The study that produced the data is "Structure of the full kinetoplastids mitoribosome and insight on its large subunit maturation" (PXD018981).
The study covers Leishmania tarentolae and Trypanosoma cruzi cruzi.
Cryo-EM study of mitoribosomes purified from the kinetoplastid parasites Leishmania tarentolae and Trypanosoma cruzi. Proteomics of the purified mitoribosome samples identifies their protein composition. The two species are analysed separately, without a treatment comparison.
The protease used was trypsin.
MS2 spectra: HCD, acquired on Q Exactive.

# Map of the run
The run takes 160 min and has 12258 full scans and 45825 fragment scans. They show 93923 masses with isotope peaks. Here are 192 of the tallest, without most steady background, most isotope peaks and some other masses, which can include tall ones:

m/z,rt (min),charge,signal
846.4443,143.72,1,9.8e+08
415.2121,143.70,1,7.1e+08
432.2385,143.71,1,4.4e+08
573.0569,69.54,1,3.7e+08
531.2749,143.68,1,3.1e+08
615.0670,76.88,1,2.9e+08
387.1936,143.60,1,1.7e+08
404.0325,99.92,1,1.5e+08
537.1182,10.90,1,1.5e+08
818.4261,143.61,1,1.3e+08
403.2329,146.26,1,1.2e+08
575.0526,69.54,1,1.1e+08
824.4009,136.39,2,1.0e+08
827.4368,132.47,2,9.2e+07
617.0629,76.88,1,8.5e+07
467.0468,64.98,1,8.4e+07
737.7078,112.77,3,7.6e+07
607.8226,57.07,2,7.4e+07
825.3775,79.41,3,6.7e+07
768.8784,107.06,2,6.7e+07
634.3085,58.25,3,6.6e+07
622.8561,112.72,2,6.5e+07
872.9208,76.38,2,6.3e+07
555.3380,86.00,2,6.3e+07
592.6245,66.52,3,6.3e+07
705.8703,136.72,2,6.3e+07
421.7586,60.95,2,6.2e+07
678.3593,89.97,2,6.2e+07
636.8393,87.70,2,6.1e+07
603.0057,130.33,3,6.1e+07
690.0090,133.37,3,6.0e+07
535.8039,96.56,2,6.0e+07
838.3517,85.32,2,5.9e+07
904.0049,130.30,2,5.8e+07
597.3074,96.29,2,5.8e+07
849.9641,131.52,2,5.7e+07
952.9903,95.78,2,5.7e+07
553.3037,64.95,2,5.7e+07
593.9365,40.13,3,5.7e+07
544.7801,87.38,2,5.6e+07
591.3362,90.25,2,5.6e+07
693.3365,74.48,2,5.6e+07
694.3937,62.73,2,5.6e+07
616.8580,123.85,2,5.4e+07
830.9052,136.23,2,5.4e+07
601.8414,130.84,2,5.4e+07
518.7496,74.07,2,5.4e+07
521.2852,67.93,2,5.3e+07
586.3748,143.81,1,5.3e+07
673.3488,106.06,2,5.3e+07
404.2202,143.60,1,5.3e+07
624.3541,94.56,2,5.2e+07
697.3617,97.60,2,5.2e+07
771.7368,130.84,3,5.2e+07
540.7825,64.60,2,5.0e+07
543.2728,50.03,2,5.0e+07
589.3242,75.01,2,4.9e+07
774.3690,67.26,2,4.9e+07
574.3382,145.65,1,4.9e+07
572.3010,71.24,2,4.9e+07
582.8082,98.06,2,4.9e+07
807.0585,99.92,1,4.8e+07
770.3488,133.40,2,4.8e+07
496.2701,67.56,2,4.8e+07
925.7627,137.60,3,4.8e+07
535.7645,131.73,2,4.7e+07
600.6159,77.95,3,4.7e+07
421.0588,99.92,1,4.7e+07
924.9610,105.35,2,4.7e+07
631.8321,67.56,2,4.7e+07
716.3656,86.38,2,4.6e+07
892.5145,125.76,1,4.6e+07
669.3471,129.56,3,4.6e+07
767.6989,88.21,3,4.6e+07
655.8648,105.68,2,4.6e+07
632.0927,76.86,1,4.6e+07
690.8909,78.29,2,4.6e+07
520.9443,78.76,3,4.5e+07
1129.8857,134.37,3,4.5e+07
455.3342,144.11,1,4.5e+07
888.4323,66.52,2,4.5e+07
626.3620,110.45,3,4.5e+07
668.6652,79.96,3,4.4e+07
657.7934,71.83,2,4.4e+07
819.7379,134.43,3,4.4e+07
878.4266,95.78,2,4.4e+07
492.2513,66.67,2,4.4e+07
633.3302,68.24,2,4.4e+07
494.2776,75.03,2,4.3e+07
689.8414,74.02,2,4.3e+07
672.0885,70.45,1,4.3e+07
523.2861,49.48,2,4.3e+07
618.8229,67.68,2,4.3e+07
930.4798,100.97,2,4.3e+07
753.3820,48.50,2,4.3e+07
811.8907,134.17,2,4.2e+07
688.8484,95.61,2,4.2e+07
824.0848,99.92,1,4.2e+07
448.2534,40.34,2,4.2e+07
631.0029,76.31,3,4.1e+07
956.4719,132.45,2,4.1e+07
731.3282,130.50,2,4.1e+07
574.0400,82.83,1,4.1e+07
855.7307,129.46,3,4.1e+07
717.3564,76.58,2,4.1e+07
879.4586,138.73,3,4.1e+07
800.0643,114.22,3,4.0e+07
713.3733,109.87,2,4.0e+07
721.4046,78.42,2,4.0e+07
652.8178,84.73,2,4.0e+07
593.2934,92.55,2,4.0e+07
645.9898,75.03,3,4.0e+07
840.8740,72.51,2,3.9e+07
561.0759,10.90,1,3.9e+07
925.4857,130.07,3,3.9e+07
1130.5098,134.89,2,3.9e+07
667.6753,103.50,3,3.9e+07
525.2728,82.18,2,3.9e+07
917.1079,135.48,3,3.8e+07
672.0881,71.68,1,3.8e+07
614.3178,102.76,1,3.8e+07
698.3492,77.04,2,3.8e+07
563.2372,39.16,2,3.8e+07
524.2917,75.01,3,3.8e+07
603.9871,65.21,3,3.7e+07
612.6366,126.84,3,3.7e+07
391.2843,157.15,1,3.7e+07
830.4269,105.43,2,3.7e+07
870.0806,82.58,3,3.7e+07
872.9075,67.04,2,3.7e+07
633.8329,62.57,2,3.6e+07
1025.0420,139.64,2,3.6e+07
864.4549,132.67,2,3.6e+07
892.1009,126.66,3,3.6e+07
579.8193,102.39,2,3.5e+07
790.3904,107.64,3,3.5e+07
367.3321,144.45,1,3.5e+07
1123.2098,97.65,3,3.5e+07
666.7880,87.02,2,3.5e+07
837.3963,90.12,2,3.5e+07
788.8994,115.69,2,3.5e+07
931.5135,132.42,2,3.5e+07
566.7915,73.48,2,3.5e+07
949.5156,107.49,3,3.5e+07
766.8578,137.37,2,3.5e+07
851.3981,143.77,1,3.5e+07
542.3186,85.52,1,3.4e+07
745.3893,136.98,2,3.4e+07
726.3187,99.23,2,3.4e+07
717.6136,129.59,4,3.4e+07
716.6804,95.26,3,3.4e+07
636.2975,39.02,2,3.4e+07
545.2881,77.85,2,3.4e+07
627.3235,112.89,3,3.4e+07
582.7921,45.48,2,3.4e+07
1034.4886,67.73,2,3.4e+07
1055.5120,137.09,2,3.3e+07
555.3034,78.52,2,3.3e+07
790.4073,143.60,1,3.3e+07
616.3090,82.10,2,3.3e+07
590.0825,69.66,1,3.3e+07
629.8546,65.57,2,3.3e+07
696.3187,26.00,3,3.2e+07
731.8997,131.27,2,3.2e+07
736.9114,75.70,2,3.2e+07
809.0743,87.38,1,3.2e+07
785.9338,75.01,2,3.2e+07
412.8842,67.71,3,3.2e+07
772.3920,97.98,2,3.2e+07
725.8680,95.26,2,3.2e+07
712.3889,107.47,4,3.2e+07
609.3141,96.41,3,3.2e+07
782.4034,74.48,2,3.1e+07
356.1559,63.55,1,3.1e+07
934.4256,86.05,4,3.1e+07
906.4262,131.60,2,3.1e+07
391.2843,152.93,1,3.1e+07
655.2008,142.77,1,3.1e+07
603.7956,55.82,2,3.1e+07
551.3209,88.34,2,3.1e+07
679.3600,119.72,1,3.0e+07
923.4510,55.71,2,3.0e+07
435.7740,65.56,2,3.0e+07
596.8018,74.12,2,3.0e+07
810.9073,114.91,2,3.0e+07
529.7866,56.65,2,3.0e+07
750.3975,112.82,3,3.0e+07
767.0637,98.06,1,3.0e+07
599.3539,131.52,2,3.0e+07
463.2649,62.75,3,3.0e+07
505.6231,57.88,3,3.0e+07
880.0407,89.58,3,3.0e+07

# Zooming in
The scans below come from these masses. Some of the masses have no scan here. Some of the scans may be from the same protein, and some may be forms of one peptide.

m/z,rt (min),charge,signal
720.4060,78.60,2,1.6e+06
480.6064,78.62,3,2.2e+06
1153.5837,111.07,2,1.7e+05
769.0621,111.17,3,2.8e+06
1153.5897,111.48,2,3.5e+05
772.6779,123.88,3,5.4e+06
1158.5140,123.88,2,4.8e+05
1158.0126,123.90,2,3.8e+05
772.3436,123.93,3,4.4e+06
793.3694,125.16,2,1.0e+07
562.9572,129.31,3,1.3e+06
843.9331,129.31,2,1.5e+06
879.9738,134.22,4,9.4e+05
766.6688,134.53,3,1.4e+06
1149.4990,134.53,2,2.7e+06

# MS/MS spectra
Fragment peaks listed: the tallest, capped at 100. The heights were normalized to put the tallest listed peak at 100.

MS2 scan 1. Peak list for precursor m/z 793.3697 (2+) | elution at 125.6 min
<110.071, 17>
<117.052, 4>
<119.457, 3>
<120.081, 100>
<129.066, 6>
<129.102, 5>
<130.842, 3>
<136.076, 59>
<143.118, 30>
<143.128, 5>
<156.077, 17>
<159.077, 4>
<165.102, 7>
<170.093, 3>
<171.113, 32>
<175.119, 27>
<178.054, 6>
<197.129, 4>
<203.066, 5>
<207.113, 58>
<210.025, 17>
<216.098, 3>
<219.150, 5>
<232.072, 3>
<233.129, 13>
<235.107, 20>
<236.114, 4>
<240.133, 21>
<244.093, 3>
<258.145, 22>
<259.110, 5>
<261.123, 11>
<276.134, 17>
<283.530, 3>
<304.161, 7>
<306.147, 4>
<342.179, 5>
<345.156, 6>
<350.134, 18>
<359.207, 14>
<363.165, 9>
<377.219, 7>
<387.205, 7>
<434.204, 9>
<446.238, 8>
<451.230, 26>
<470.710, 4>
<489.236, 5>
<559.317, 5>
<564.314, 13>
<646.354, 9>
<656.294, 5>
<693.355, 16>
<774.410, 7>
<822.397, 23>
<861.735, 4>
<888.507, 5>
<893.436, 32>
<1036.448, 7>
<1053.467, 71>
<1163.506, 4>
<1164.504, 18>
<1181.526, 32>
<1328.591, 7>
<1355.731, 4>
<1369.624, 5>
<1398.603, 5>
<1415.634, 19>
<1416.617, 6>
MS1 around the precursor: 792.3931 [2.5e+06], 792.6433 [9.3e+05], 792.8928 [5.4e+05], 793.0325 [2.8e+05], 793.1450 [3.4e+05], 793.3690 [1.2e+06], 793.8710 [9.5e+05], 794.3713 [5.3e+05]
Assigned peaks: 175.119 -> y1, 304.161 -> y2, 451.230 -> y3, 564.314 -> y4, 693.355 -> y5, 822.397 -> y6, 893.436 -> y7, 1053.467 -> y8, 1181.526 -> y9, 1328.591 -> y10, 1415.634 -> y11, 171.113 -> b2, 258.145 -> b3, 434.204 -> y3-NH3, 1036.448 -> y8-NH3, 1163.506 -> y9-H2O, 1164.504 -> y9-NH3, 1398.603 -> y11-NH3, 240.133 -> b3-H2O, 387.205 -> b4-H2O, 143.118 -> a2, 159.077 -> int(AS), 207.113 -> int(SF-CO), 235.107 -> int(SF), 276.134 -> int(FQ), 306.147 -> int(ASF), 345.156 -> int(SFQ-H2O), 363.165 -> int(SFQ), 120.081 -> immonium F
Assignment: VASFQC(cam)AEEIFER
Confidence: 0.99
Next best: none
From: Pentacotripeptide-repeat region of PRORP domain-containing protein (LtaPh_1616300, A0A640KE88)

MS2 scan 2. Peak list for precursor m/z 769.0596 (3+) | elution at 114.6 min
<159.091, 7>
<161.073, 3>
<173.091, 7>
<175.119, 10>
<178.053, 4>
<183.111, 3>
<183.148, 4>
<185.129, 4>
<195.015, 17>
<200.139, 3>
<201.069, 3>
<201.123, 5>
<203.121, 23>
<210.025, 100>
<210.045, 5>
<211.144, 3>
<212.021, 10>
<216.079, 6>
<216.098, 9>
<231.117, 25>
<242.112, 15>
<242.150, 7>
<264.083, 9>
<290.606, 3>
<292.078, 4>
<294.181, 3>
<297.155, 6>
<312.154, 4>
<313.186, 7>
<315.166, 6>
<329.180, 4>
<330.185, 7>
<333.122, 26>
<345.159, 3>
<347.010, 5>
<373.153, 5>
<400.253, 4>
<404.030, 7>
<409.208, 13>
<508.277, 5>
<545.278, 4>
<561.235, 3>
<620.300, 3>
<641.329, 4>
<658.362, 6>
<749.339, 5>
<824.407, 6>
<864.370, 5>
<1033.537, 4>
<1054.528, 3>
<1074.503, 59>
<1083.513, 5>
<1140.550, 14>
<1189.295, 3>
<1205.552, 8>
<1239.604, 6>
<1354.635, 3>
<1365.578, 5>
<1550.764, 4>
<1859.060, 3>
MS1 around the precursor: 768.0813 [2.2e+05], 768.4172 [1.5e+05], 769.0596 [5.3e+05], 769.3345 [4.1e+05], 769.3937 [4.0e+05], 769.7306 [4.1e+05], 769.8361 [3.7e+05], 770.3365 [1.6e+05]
Assigned peaks: 175.119 -> y1, 1083.513 -> y9, 1140.550 -> y10, 1239.604 -> y11, 620.300 -> y11++, 1354.635 -> y12, 1550.764 -> y14, 824.407 -> y15++, 231.117 -> b2, 330.185 -> b3, 545.278 -> b5, 658.362 -> b6, 641.329 -> b6-NH3, 203.121 -> a2, 294.181 -> int(PPV), 297.155 -> int(VTN-H2O), 312.154 -> int(PVD), 315.166 -> int(VTN), 329.180 -> int(TNI), 409.208 -> int(PPVD), 508.277 -> int(PPVDV)
Assignment: MVVTNIPPVDVGPETHAEMIR
Confidence: 0.99
Next best: none
From: Pentacotripeptide-repeat region of PRORP domain-containing protein (LtaPh_1616300, A0A640KE88)
Probably mixed in: TAC(cam)MPLDEWC(cam)VR/2 at m/z 769.33, with 173.091 -> b2, 333.122 -> b3, 749.339 -> y5, 864.370 -> y6, 1074.503 -> y8, 1205.552 -> y9, 1365.578 -> y10

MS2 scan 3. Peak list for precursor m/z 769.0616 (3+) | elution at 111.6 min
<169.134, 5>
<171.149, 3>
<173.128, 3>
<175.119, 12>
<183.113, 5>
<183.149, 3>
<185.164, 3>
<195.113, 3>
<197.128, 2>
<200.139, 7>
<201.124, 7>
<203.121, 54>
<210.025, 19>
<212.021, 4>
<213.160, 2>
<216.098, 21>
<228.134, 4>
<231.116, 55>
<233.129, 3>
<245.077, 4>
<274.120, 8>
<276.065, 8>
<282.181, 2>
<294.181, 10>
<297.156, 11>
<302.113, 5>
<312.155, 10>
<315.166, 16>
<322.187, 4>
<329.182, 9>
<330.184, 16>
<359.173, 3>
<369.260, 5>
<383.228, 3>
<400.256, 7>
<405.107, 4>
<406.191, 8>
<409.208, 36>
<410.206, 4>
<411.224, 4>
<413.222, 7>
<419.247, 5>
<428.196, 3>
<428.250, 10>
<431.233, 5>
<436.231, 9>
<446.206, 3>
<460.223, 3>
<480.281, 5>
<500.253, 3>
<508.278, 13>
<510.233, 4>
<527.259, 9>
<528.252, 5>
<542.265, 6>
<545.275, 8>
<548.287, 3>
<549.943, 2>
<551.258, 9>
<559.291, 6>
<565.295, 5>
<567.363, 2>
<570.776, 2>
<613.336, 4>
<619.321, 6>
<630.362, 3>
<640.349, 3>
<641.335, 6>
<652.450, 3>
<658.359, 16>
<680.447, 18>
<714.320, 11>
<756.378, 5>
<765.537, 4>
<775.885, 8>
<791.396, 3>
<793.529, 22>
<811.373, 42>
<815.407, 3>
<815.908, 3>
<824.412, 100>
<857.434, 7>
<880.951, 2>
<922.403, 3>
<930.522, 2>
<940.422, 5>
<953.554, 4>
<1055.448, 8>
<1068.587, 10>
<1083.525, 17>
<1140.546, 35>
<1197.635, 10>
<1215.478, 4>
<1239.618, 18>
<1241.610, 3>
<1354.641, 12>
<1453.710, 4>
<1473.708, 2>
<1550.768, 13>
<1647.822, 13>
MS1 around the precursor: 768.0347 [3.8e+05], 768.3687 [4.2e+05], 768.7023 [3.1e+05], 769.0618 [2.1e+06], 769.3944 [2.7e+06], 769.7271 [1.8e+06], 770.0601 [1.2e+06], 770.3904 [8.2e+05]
Same precursor as scan 2, but 3 min earlier. Recurring here: scan 2's b6, y1, y9, y10, y11, y12, y14 and y15++.
Assigned peaks: 175.119 -> y1, 419.247 -> y3, 548.287 -> y4, 619.321 -> y5, 756.378 -> y6, 857.434 -> y7, 1083.525 -> y9, 542.265 -> y9++, 1140.546 -> y10, 570.776 -> y10++, 1239.618 -> y11, 1354.641 -> y12, 1453.710 -> y13, 1550.768 -> y14, 775.885 -> y14++, 1647.822 -> y15, 824.412 -> y15++, 880.951 -> y16++, 231.116 -> b2, 330.184 -> b3, 431.233 -> b4, 545.275 -> b5, 658.359 -> b6, 815.407 -> y15-H2O++, 413.222 -> b4-H2O, 528.252 -> b5-NH3, 640.349 -> b6-H2O, 641.335 -> b6-NH3, 203.121 -> a2, 630.362 -> a6, 169.134 -> int(PV-CO), 173.128 -> int(VT-CO), 183.113 -> int(VT-H2O), 195.113 -> int(PP), 197.128 -> int(PV), 200.139 -> int(NI-CO), 201.124 -> int(VT), 216.098 -> int(TN), 228.134 -> int(NI), 294.181 -> int(PPV), 297.156 -> int(VTN-H2O), 312.155 -> int(PVD), 315.166 -> int(VTN), 329.182 -> int(TNI), 409.208 -> int(PPVD), 411.224 -> int(PVDV), 428.250 -> int(VTNI), 508.278 -> int(PPVDV), 565.295 -> int(PPVDVG), 815.908 -> y15-H2O++ isotope
Assignment: MVVTNIPPVDVGPETHAEMIR
Confidence: 0.99
Next best: none
From: Pentacotripeptide-repeat region of PRORP domain-containing protein (LtaPh_1616300, A0A640KE88)

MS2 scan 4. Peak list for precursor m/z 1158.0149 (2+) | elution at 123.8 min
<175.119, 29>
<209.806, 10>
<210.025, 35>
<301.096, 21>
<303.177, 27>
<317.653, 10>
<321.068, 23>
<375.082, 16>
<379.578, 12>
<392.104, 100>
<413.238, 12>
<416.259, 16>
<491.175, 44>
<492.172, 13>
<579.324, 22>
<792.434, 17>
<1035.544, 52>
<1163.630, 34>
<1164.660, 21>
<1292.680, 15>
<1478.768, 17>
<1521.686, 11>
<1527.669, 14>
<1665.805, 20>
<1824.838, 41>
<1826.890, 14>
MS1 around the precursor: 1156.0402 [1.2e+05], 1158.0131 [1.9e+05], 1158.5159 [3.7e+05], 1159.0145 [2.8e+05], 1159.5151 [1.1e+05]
Assigned peaks: 175.119 -> y1, 303.177 -> y2, 416.259 -> y3, 579.324 -> y4, 792.434 -> y6, 1035.544 -> y8, 1163.630 -> y9, 1292.680 -> y10, 1478.768 -> y11, 1824.838 -> y14, 321.068 -> b2, 392.104 -> b3, 491.175 -> b4
Assignment: C(cam)C(cam)AVC(cam)GEWEKGWNVYLQR
Confidence: 0.99
Next best: none
From: Pentacotripeptide-repeat region of PRORP domain-containing protein (LtaPh_1616300, A0A640KE88)

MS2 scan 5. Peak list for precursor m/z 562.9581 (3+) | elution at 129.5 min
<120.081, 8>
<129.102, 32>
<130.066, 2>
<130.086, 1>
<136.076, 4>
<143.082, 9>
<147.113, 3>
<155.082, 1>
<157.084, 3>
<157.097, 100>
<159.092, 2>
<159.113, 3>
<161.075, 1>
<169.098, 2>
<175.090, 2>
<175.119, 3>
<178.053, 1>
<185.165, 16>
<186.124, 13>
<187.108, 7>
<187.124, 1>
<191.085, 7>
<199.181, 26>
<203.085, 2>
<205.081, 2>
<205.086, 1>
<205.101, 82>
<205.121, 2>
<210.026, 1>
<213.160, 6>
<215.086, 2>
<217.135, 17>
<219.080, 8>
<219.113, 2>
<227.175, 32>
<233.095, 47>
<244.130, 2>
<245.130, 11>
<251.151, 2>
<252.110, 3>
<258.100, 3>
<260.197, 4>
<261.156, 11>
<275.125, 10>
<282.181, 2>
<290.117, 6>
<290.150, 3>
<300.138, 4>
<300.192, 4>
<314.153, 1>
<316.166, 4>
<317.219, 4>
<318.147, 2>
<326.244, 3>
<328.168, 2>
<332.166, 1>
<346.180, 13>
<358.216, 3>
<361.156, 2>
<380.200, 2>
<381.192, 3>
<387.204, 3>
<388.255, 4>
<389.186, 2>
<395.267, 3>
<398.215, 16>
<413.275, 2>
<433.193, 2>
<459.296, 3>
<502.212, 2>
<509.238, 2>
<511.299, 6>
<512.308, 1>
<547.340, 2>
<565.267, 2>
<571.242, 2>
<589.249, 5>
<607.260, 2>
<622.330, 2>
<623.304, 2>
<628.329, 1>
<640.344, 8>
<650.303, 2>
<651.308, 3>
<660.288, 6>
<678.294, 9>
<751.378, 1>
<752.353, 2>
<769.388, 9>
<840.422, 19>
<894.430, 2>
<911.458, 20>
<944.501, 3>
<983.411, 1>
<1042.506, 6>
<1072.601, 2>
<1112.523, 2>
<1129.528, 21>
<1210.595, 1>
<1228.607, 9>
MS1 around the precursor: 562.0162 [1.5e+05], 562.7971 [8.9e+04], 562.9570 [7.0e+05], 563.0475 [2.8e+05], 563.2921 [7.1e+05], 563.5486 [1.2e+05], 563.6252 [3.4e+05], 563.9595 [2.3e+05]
Assigned peaks: 147.113 -> y1, 261.156 -> y2, 398.215 -> y3, 511.299 -> y4, 640.344 -> y5, 769.388 -> y6, 840.422 -> y7, 911.458 -> y8, 1042.506 -> y9, 1129.528 -> y10, 565.267 -> y10++, 1228.607 -> y11, 233.095 -> b2, 346.180 -> b3, 129.102 -> y1-H2O, 130.086 -> y1-NH3, 244.130 -> y2-NH3, 381.192 -> y3-NH3, 622.330 -> y5-H2O, 751.378 -> y6-H2O, 752.353 -> y6-NH3, 894.430 -> y8-NH3, 1210.595 -> y11-H2O, 215.086 -> b2-H2O, 328.168 -> b3-H2O, 205.101 -> a2, 282.181 -> int(LVS-H2O), 290.117 -> int(SMA), 300.138 -> int(VSM-H2O), 300.192 -> int(LVS), 318.147 -> int(VSM), 326.244 -> int(LLV), 358.216 -> int(MLL), 361.156 -> int(SMAA), 389.186 -> int(VSMA), 413.275 -> int(LLVS), 509.238 -> int(EELH)
Assignment: TMLLVSMAAEELHNK
Confidence: 0.99
Next best: none
From: Pentacotripeptide-repeat region of PRORP domain-containing protein (LtaPh_1616300, A0A640KE88)
Probably mixed in: HHSASSAPFAALKEDLQAAGKL/4 at m/z 563.05, with 260.197 -> y2, 275.125 -> b2, 317.219 -> y3, 388.255 -> y4, 433.193 -> b4, 459.296 -> y5, 607.260 -> b6, 678.294 -> b7, 944.501 -> y9, 1072.601 -> y10

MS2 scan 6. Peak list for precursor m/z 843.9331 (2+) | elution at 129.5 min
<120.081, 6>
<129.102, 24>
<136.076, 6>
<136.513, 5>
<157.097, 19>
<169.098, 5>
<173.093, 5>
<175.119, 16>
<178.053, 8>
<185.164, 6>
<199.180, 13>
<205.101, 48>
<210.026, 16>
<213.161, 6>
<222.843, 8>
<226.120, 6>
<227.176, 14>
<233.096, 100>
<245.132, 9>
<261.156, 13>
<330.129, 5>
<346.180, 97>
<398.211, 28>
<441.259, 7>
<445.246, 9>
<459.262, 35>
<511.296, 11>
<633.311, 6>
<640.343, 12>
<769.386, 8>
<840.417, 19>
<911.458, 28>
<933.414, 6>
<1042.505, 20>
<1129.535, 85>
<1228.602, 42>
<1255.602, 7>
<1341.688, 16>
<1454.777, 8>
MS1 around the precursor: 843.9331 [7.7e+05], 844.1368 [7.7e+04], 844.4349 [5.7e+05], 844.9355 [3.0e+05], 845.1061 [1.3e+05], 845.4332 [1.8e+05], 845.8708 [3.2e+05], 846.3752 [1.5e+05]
The same neutral mass as scan 5, in a different charge state and at about the same time. Shared peaks include that scan's y4, y5, y6, y7, y8, y9, y10 and y11.
Assigned peaks: 261.156 -> y2, 398.211 -> y3, 511.296 -> y4, 640.343 -> y5, 769.386 -> y6, 840.417 -> y7, 911.458 -> y8, 1042.505 -> y9, 1129.535 -> y10, 1228.602 -> y11, 1341.688 -> y12, 1454.777 -> y13, 233.096 -> b2, 346.180 -> b3, 459.262 -> b4, 129.102 -> y1-H2O, 441.259 -> b4-H2O, 205.101 -> a2, 185.164 -> int(LV-CO), 199.180 -> int(LL-CO), 213.161 -> int(LV), 227.176 -> int(LL), 245.132 -> int(ML), 330.129 -> int(AEE)
Assignment: TMLLVSMAAEELHNK
Confidence: 0.99
Next best: none
From: Pentacotripeptide-repeat region of PRORP domain-containing protein (LtaPh_1616300, A0A640KE88)

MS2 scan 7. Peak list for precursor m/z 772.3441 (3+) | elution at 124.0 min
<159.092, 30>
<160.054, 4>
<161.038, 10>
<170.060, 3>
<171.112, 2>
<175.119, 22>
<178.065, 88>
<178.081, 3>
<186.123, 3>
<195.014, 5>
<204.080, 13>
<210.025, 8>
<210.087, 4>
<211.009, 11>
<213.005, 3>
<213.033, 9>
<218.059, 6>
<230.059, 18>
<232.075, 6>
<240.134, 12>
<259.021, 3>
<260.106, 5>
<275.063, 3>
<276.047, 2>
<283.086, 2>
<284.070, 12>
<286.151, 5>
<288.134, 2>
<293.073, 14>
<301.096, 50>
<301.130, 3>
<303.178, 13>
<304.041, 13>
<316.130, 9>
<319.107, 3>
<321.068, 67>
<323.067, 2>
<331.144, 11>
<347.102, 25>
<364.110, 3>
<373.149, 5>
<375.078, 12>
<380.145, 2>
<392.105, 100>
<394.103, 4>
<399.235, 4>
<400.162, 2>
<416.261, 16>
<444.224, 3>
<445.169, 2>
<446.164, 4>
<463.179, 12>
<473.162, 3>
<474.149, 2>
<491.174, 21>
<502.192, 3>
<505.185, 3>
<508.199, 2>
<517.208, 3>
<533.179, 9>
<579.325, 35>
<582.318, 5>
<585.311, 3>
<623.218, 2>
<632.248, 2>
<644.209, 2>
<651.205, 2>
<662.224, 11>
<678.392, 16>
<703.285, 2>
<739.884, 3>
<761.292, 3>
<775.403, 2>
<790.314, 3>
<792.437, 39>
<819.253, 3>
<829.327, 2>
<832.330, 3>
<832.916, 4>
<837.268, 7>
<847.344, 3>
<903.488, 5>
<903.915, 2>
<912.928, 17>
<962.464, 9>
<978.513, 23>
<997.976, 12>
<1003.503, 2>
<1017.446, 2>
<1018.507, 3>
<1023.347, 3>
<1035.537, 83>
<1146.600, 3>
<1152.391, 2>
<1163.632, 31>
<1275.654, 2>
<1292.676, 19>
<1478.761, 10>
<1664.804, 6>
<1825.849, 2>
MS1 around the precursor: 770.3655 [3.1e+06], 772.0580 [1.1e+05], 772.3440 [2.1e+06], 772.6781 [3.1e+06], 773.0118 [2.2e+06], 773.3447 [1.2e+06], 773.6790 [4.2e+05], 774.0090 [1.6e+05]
The same neutral mass as scan 4, at another charge and at about the same time. Recurring here: scan 4's y2, y3, y4, y6, y8, y9, y10 and y11.
Assigned peaks: 175.119 -> y1, 303.178 -> y2, 416.261 -> y3, 579.325 -> y4, 678.392 -> y5, 792.437 -> y6, 978.513 -> y7, 1035.537 -> y8, 1163.632 -> y9, 582.318 -> y9++, 1292.676 -> y10, 1478.761 -> y11, 739.884 -> y11++, 1664.804 -> y13, 832.916 -> y13++, 912.928 -> y14++, 962.464 -> y15++, 997.976 -> y16++, 321.068 -> b2, 392.105 -> b3, 491.174 -> b4, 651.205 -> b5, 837.268 -> b7, 1023.347 -> b8, 1152.391 -> b9, 286.151 -> y2-NH3, 399.235 -> y3-NH3, 775.403 -> y6-NH3, 1018.507 -> y8-NH3, 1146.600 -> y9-NH3, 1275.654 -> y10-NH3, 903.915 -> y14-H2O++, 473.162 -> b4-H2O, 819.253 -> b7-H2O, 293.073 -> a2, 364.110 -> a3, 463.179 -> a4, 171.112 -> int(AV), 186.123 -> int(KG), 204.080 -> int(C(cam)A-CO), 218.059 -> int(C(cam)G), 232.075 -> int(C(cam)A), 260.106 -> int(VC(cam)), 288.134 -> int(EW-CO), 301.130 -> int(WN), 316.130 -> int(EW), 331.144 -> int(C(cam)AV), 347.102 -> int(C(cam)GE), 373.149 -> int(GEW), 444.224 -> int(WEK), 445.169 -> int(EWE), 502.192 -> int(GEWE), 533.179 -> int(C(cam)GEW), 159.092 -> immonium W
Assignment: C(cam)C(cam)AVC(cam)GEWEKGWNVYLQR
Confidence: 0.99
Next best: none
From: Pentacotripeptide-repeat region of PRORP domain-containing protein (LtaPh_1616300, A0A640KE88)

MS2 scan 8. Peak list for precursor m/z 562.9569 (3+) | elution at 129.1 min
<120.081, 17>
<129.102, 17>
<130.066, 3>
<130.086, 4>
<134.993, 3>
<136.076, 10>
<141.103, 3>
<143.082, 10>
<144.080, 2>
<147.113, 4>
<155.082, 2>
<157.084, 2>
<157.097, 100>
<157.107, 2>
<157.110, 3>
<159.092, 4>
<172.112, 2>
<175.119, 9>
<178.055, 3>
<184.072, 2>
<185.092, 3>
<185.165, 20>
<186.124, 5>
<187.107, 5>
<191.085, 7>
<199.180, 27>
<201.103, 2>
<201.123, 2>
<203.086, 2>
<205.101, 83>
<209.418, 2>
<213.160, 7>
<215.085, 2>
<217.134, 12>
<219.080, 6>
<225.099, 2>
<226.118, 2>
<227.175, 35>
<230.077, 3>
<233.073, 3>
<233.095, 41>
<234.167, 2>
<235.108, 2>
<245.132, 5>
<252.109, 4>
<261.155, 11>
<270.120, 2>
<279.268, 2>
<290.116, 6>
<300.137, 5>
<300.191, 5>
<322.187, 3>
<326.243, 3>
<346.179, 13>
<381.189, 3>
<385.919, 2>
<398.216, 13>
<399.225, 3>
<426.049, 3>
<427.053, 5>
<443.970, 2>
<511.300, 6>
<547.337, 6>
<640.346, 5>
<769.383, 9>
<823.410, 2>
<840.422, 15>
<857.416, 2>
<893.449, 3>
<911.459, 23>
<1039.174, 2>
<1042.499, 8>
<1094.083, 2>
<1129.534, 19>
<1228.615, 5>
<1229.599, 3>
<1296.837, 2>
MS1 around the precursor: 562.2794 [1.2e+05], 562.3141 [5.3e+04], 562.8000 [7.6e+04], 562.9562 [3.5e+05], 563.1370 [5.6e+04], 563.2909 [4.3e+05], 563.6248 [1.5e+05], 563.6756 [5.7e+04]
The same neutral mass as scan 6, in a different charge state and at about the same time. Recurring here: scan 6's y3, y4, y5, y6, y7, y8, y9 and y10.
Assigned peaks: 147.113 -> y1, 261.155 -> y2, 398.216 -> y3, 511.300 -> y4, 640.346 -> y5, 769.383 -> y6, 840.422 -> y7, 911.459 -> y8, 1042.499 -> y9, 1129.534 -> y10, 233.095 -> b2, 346.179 -> b3, 129.102 -> y1-H2O, 130.086 -> y1-NH3, 381.189 -> y3-NH3, 893.449 -> y8-H2O, 215.085 -> b2-H2O, 205.101 -> a2, 290.116 -> int(SMA), 300.191 -> int(LVS), 326.243 -> int(LLV)
Assignment: TMLLVSMAAEELHNK
Confidence: 0.99
Next best: none
From: Pentacotripeptide-repeat region of PRORP domain-containing protein (LtaPh_1616300, A0A640KE88)

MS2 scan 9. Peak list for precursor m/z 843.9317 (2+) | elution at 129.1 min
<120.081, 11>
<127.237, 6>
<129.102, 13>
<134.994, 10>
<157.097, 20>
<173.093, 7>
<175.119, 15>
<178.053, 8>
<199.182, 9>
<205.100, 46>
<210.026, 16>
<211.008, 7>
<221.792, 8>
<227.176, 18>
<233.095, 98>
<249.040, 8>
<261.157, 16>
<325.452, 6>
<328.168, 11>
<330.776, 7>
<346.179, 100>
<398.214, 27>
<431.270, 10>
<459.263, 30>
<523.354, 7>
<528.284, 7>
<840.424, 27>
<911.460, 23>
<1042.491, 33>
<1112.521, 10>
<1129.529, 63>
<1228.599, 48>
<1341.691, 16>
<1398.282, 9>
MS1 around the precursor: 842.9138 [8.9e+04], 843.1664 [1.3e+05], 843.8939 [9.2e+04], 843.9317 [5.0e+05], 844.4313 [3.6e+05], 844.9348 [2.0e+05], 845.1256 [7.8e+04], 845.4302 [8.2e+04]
Same neutral mass as scan 8, in a different charge state and at about the same time. The peaks in common include that scan's b2, b3, y2, y3, y7, y8, y9 and y10.
Assigned peaks: 261.157 -> y2, 398.214 -> y3, 840.424 -> y7, 911.460 -> y8, 1042.491 -> y9, 1129.529 -> y10, 1228.599 -> y11, 1341.691 -> y12, 233.095 -> b2, 346.179 -> b3, 459.263 -> b4, 129.102 -> y1-H2O, 328.168 -> b3-H2O, 205.100 -> a2, 431.270 -> a4, 199.182 -> int(LL-CO), 227.176 -> int(LL)
Assignment: TMLLVSMAAEELHNK
Confidence: 0.99
Next best: none
From: Pentacotripeptide-repeat region of PRORP domain-containing protein (LtaPh_1616300, A0A640KE88)

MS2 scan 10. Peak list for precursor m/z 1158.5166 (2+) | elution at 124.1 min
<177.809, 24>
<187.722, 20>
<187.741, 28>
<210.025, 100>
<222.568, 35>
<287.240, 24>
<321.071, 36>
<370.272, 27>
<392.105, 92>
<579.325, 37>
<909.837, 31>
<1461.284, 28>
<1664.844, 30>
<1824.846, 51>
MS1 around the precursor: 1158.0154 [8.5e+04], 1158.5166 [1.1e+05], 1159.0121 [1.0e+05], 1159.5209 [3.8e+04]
Assigned peaks: 579.325 -> y4, 1664.844 -> y13, 1824.846 -> y14, 321.071 -> b2, 392.105 -> b3
Assignment: C(cam)C(cam)AVC(cam)GEWEKGWNVYLQR selected as M+1
Confidence: 0.90
Next best: none
From: Pentacotripeptide-repeat region of PRORP domain-containing protein (LtaPh_1616300, A0A640KE88)

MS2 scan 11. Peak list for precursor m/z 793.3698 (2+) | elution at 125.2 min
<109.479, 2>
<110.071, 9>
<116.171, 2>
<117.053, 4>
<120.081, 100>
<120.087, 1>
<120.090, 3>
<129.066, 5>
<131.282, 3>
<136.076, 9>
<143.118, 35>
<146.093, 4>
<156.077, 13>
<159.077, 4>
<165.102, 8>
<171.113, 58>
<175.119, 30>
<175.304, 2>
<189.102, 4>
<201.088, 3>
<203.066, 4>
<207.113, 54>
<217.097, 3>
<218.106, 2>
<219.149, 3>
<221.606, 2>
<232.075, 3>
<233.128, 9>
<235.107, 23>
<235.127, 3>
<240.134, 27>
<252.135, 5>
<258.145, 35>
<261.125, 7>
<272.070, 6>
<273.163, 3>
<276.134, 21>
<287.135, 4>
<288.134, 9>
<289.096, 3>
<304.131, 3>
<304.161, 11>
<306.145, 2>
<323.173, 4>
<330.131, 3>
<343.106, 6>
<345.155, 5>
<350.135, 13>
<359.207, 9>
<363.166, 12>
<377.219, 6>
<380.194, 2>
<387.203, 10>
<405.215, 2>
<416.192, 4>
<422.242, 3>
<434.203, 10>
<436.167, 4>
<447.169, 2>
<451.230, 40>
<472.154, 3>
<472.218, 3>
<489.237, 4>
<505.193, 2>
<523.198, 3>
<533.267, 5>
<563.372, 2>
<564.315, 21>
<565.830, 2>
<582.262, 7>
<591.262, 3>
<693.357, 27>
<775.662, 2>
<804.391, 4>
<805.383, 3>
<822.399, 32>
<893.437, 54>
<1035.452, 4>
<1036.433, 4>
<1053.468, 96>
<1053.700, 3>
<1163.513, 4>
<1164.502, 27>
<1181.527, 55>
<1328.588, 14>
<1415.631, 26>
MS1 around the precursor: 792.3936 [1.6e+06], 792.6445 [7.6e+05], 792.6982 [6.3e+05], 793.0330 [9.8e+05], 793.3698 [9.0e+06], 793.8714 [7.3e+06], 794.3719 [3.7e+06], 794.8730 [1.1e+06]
The same precursor as scan 1 and at about the same time. Shared peaks include scan 1's y4, y5, y6, y7, y8, y9, y10 and y11.
Assigned peaks: 175.119 -> y1, 304.161 -> y2, 451.230 -> y3, 564.315 -> y4, 693.357 -> y5, 822.399 -> y6, 893.437 -> y7, 1053.468 -> y8, 1181.527 -> y9, 591.262 -> y9++, 1328.588 -> y10, 1415.631 -> y11, 171.113 -> b2, 258.145 -> b3, 405.215 -> b4, 533.267 -> b5, 287.135 -> y2-NH3, 434.203 -> y3-NH3, 804.391 -> y6-H2O, 1035.452 -> y8-H2O, 1036.433 -> y8-NH3, 1163.513 -> y9-H2O, 1164.502 -> y9-NH3, 582.262 -> y9-H2O++, 240.134 -> b3-H2O, 387.203 -> b4-H2O, 143.118 -> a2, 377.219 -> a4, 159.077 -> int(AS), 201.088 -> int(AE), 207.113 -> int(SF-CO), 217.097 -> int(SF-H2O), 232.075 -> int(C(cam)A), 235.107 -> int(SF), 276.134 -> int(FQ), 288.134 -> int(ASF-H2O), 289.096 -> int(QC(cam)), 306.145 -> int(ASF), 330.131 -> int(AEE), 345.155 -> int(SFQ-H2O), 363.166 -> int(SFQ), 436.167 -> int(FQC(cam)), 523.198 -> int(SFQC(cam)), 120.081 -> immonium F
Assignment: VASFQC(cam)AEEIFER
Confidence: 0.99
Next best: none
From: Pentacotripeptide-repeat region of PRORP domain-containing protein (LtaPh_1616300, A0A640KE88)

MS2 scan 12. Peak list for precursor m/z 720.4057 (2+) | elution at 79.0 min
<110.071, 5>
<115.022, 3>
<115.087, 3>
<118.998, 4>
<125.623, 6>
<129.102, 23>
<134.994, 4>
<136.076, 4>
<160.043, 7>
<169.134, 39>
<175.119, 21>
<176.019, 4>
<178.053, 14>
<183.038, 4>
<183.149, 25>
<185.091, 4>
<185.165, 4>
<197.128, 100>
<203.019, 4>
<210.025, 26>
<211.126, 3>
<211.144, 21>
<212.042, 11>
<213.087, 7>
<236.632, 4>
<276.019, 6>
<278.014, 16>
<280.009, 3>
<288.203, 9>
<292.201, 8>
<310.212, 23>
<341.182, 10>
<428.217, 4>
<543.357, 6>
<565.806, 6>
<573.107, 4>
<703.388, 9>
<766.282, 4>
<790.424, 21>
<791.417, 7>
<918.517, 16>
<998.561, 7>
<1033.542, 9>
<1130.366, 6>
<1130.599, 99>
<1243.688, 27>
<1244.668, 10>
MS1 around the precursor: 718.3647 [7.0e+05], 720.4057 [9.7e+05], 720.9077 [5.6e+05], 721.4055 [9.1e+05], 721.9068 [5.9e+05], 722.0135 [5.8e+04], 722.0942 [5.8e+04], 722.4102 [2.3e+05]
Assigned peaks: 175.119 -> y1, 288.203 -> y2, 543.357 -> y5, 703.388 -> y6, 790.424 -> y7, 918.517 -> y8, 1033.542 -> y9, 1130.599 -> y10, 565.806 -> y10++, 1243.688 -> y11, 197.128 -> b2, 310.212 -> b3, 292.201 -> b3-H2O, 169.134 -> a2, 183.149 -> int(PL-CO), 185.091 -> int(PD-CO), 211.144 -> int(PL), 213.087 -> int(PD), 341.182 -> int(PDK), 428.217 -> int(PDKS)
Assignment: VPLPDKSC(cam)AAILR
Confidence: 0.85
Next best: VPLPDKSC(cam)AALIR, 0.10
The I/L forms fit the peaks equally well.
From: Pentacotripeptide-repeat region of PRORP domain-containing protein (LtaPh_1616300, A0A640KE88)

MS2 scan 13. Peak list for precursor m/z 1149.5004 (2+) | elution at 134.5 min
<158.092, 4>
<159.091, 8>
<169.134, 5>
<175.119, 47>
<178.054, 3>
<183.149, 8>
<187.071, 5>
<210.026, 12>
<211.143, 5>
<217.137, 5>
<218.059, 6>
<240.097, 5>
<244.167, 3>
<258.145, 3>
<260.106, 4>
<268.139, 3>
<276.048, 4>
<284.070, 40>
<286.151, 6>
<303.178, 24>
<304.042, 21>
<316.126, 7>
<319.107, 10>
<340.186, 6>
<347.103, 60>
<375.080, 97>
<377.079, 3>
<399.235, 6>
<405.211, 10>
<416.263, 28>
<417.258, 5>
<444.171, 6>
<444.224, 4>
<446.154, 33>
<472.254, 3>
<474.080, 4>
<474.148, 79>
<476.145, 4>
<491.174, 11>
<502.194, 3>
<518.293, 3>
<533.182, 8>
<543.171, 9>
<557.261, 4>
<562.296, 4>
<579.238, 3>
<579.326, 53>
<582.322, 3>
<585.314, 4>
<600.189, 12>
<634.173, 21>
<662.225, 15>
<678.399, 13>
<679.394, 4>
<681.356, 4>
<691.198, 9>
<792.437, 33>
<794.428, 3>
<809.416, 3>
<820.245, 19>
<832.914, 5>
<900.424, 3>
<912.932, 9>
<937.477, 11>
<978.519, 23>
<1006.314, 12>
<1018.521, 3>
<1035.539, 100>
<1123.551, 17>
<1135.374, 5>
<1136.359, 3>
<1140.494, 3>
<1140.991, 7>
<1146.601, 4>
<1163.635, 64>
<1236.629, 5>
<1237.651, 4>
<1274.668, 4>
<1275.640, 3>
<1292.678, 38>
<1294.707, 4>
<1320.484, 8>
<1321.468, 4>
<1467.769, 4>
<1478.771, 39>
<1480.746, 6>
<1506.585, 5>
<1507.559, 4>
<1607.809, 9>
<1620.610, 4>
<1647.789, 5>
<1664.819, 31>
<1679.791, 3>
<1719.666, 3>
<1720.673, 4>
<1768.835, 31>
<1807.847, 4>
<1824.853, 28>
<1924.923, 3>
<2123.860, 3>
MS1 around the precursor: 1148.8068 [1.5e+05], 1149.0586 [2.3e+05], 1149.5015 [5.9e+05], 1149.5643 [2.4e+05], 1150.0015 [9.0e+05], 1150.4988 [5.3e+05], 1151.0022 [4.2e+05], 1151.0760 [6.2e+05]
Compared with scan 7, the neutral mass is about 17.02 Da lighter. Shared peaks include that scan's y8, y9, y9++, y10, y11, y13, y13++ and y14++. Moved by the same mass: scan 7's b2 to 304.042, b3 to 375.080, b4 to 474.148, b5 to 634.173, b7 to 820.245.
Assigned peaks: 175.119 -> y1, 303.178 -> y2, 416.263 -> y3, 579.326 -> y4, 678.399 -> y5, 792.437 -> y6, 978.519 -> y7, 1035.539 -> y8, 1163.635 -> y9, 582.322 -> y9++, 1292.678 -> y10, 1478.771 -> y11, 1607.809 -> y12, 1664.819 -> y13, 832.914 -> y13++, 1824.853 -> y14, 912.932 -> y14++, 304.042 -> b2, 375.080 -> b3, 474.148 -> b4, 634.173 -> b5, 691.198 -> b6, 820.245 -> b7, 1006.314 -> b8, 1135.374 -> b9, 1320.484 -> b11, 1620.610 -> b13, 1719.666 -> b14, 2123.860 -> b17, 158.092 -> y1-NH3, 286.151 -> y2-NH3, 399.235 -> y3-NH3, 562.296 -> y4-NH3, 1018.521 -> y8-NH3, 1146.601 -> y9-NH3, 1274.668 -> y10-H2O, 1275.640 -> y10-NH3, 1647.789 -> y13-NH3, 276.048 -> a2, 446.154 -> a4, 1140.494 -> p-H2O++, 1140.991 -> p-NH3++, 187.071 -> int(GE), 218.059 -> int(C(cam)G), 258.145 -> int(EK), 260.106 -> int(VC(cam)), 347.103 -> int(C(cam)GE), 405.211 -> int(YLQ), 444.224 -> int(WEK), 491.174 -> int(C(cam)AVC(cam)), 502.194 -> int(GEWE), 533.182 -> int(C(cam)GEW), 159.091 -> immonium W, 1720.673 -> b14 isotope
Assignment: C(pyrocam)C(cam)AVC(cam)GEWEKGWNVYLQR
Confidence: 0.90
Next best: none
From: Pentacotripeptide-repeat region of PRORP domain-containing protein (LtaPh_1616300, A0A640KE88)

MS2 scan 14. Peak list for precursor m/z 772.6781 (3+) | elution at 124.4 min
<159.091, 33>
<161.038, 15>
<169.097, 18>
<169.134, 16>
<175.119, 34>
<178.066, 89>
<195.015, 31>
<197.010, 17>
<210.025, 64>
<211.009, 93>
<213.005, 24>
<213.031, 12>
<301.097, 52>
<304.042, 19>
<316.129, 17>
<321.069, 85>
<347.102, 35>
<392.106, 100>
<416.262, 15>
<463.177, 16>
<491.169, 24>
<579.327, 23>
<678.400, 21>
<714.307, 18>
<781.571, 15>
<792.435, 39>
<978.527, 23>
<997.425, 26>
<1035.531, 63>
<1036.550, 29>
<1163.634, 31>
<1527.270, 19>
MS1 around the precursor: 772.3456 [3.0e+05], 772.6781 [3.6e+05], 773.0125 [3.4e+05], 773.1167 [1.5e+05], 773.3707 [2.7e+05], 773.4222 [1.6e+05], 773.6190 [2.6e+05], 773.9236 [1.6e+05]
Assigned peaks: 175.119 -> y1, 416.262 -> y3, 579.327 -> y4, 678.400 -> y5, 792.435 -> y6, 978.527 -> y7, 1035.531 -> y8, 1163.634 -> y9, 321.069 -> b2, 392.106 -> b3, 491.169 -> b4, 463.177 -> a4, 316.129 -> int(EW), 347.102 -> int(C(cam)GE), 159.091 -> immonium W
Assignment: C(cam)C(cam)AVC(cam)GEWEKGWNVYLQR selected as M+1
Confidence: 0.99
Next best: none
From: Pentacotripeptide-repeat region of PRORP domain-containing protein (LtaPh_1616300, A0A640KE88)

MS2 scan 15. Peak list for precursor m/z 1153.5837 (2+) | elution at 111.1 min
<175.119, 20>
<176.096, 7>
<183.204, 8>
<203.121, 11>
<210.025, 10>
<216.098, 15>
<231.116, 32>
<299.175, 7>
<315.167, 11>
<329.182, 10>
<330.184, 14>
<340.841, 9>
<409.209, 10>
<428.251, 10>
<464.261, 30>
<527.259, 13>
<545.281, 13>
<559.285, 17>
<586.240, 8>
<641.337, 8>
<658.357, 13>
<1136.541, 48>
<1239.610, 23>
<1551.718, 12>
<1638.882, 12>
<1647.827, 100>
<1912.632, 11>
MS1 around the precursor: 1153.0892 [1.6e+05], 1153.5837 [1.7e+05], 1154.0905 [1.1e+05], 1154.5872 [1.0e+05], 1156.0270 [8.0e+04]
Assigned peaks: 175.119 -> y1, 1239.610 -> y11, 1647.827 -> y15, 231.116 -> b2, 330.184 -> b3, 545.281 -> b5, 658.357 -> b6, 527.259 -> b5-H2O, 641.337 -> b6-NH3, 203.121 -> a2, 216.098 -> int(TN), 315.167 -> int(VTN), 329.182 -> int(TNI), 409.209 -> int(PPVD), 428.251 -> int(VTNI)
Assignment: MVVTNIPPVDVGPETHAEMIR selected as M+1
Confidence: 0.90
Next best: none
From: Pentacotripeptide-repeat region of PRORP domain-containing protein (LtaPh_1616300, A0A640KE88)

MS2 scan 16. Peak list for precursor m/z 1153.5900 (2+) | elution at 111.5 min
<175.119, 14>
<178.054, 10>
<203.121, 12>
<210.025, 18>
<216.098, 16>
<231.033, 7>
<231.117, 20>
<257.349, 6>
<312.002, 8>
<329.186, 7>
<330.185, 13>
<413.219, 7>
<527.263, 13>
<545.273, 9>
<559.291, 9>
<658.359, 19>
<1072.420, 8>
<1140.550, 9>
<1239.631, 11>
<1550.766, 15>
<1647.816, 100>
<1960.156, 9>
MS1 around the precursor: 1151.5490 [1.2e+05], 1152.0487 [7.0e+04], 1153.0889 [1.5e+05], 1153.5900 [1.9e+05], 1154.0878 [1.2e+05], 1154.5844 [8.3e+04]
Assigned peaks: 175.119 -> y1, 1140.550 -> y10, 1239.631 -> y11, 1550.766 -> y14, 1647.816 -> y15, 231.117 -> b2, 330.185 -> b3, 545.273 -> b5, 658.359 -> b6, 413.219 -> b4-H2O, 527.263 -> b5-H2O, 203.121 -> a2, 216.098 -> int(TN)
Assignment: MVVTNIPPVDVGPETHAEMIR selected as M+1
Confidence: 0.90
Next best: none
From: Pentacotripeptide-repeat region of PRORP domain-containing protein (LtaPh_1616300, A0A640KE88)

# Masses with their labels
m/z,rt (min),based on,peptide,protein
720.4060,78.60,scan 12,VPLPDKSC(cam)AAILR,Pentacotripeptide-repeat region of PRORP domain-containing protein (A0A640KE88)
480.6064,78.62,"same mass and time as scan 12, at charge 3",VPLPDKSC(cam)AAILR,Pentacotripeptide-repeat region of PRORP domain-containing protein (A0A640KE88)
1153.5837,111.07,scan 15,MVVTNIPPVDVGPETHAEMIR selected as M+1,Pentacotripeptide-repeat region of PRORP domain-containing protein (A0A640KE88)
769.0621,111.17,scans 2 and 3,MVVTNIPPVDVGPETHAEMIR,Pentacotripeptide-repeat region of PRORP domain-containing protein (A0A640KE88)
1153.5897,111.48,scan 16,MVVTNIPPVDVGPETHAEMIR selected as M+1,Pentacotripeptide-repeat region of PRORP domain-containing protein (A0A640KE88)
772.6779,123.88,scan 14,C(cam)C(cam)AVC(cam)GEWEKGWNVYLQR selected as M+1,Pentacotripeptide-repeat region of PRORP domain-containing protein (A0A640KE88)
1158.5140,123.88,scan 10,C(cam)C(cam)AVC(cam)GEWEKGWNVYLQR selected as M+1,Pentacotripeptide-repeat region of PRORP domain-containing protein (A0A640KE88)
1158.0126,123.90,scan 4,C(cam)C(cam)AVC(cam)GEWEKGWNVYLQR,Pentacotripeptide-repeat region of PRORP domain-containing protein (A0A640KE88)
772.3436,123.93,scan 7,C(cam)C(cam)AVC(cam)GEWEKGWNVYLQR,Pentacotripeptide-repeat region of PRORP domain-containing protein (A0A640KE88)
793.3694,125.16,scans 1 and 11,VASFQC(cam)AEEIFER,Pentacotripeptide-repeat region of PRORP domain-containing protein (A0A640KE88)
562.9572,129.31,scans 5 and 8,TMLLVSMAAEELHNK,Pentacotripeptide-repeat region of PRORP domain-containing protein (A0A640KE88)
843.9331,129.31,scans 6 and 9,TMLLVSMAAEELHNK,Pentacotripeptide-repeat region of PRORP domain-containing protein (A0A640KE88)
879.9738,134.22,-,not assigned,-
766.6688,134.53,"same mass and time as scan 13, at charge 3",C(pyrocam)C(cam)AVC(cam)GEWEKGWNVYLQR,Pentacotripeptide-repeat region of PRORP domain-containing protein (A0A640KE88)
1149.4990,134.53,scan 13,C(pyrocam)C(cam)AVC(cam)GEWEKGWNVYLQR,Pentacotripeptide-repeat region of PRORP domain-containing protein (A0A640KE88)

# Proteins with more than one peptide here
- Scans 1, 2, 3, 4, 5, 6, 7, 8, 9, 10, 11, 12, 13, 14, 15 and 16: 5 peptides of Pentacotripeptide-repeat region of PRORP domain-containing protein (LtaPh_1616300, A0A640KE88). These scans cover residues 154-166, 181-232 and 293-307 of its 691 residues.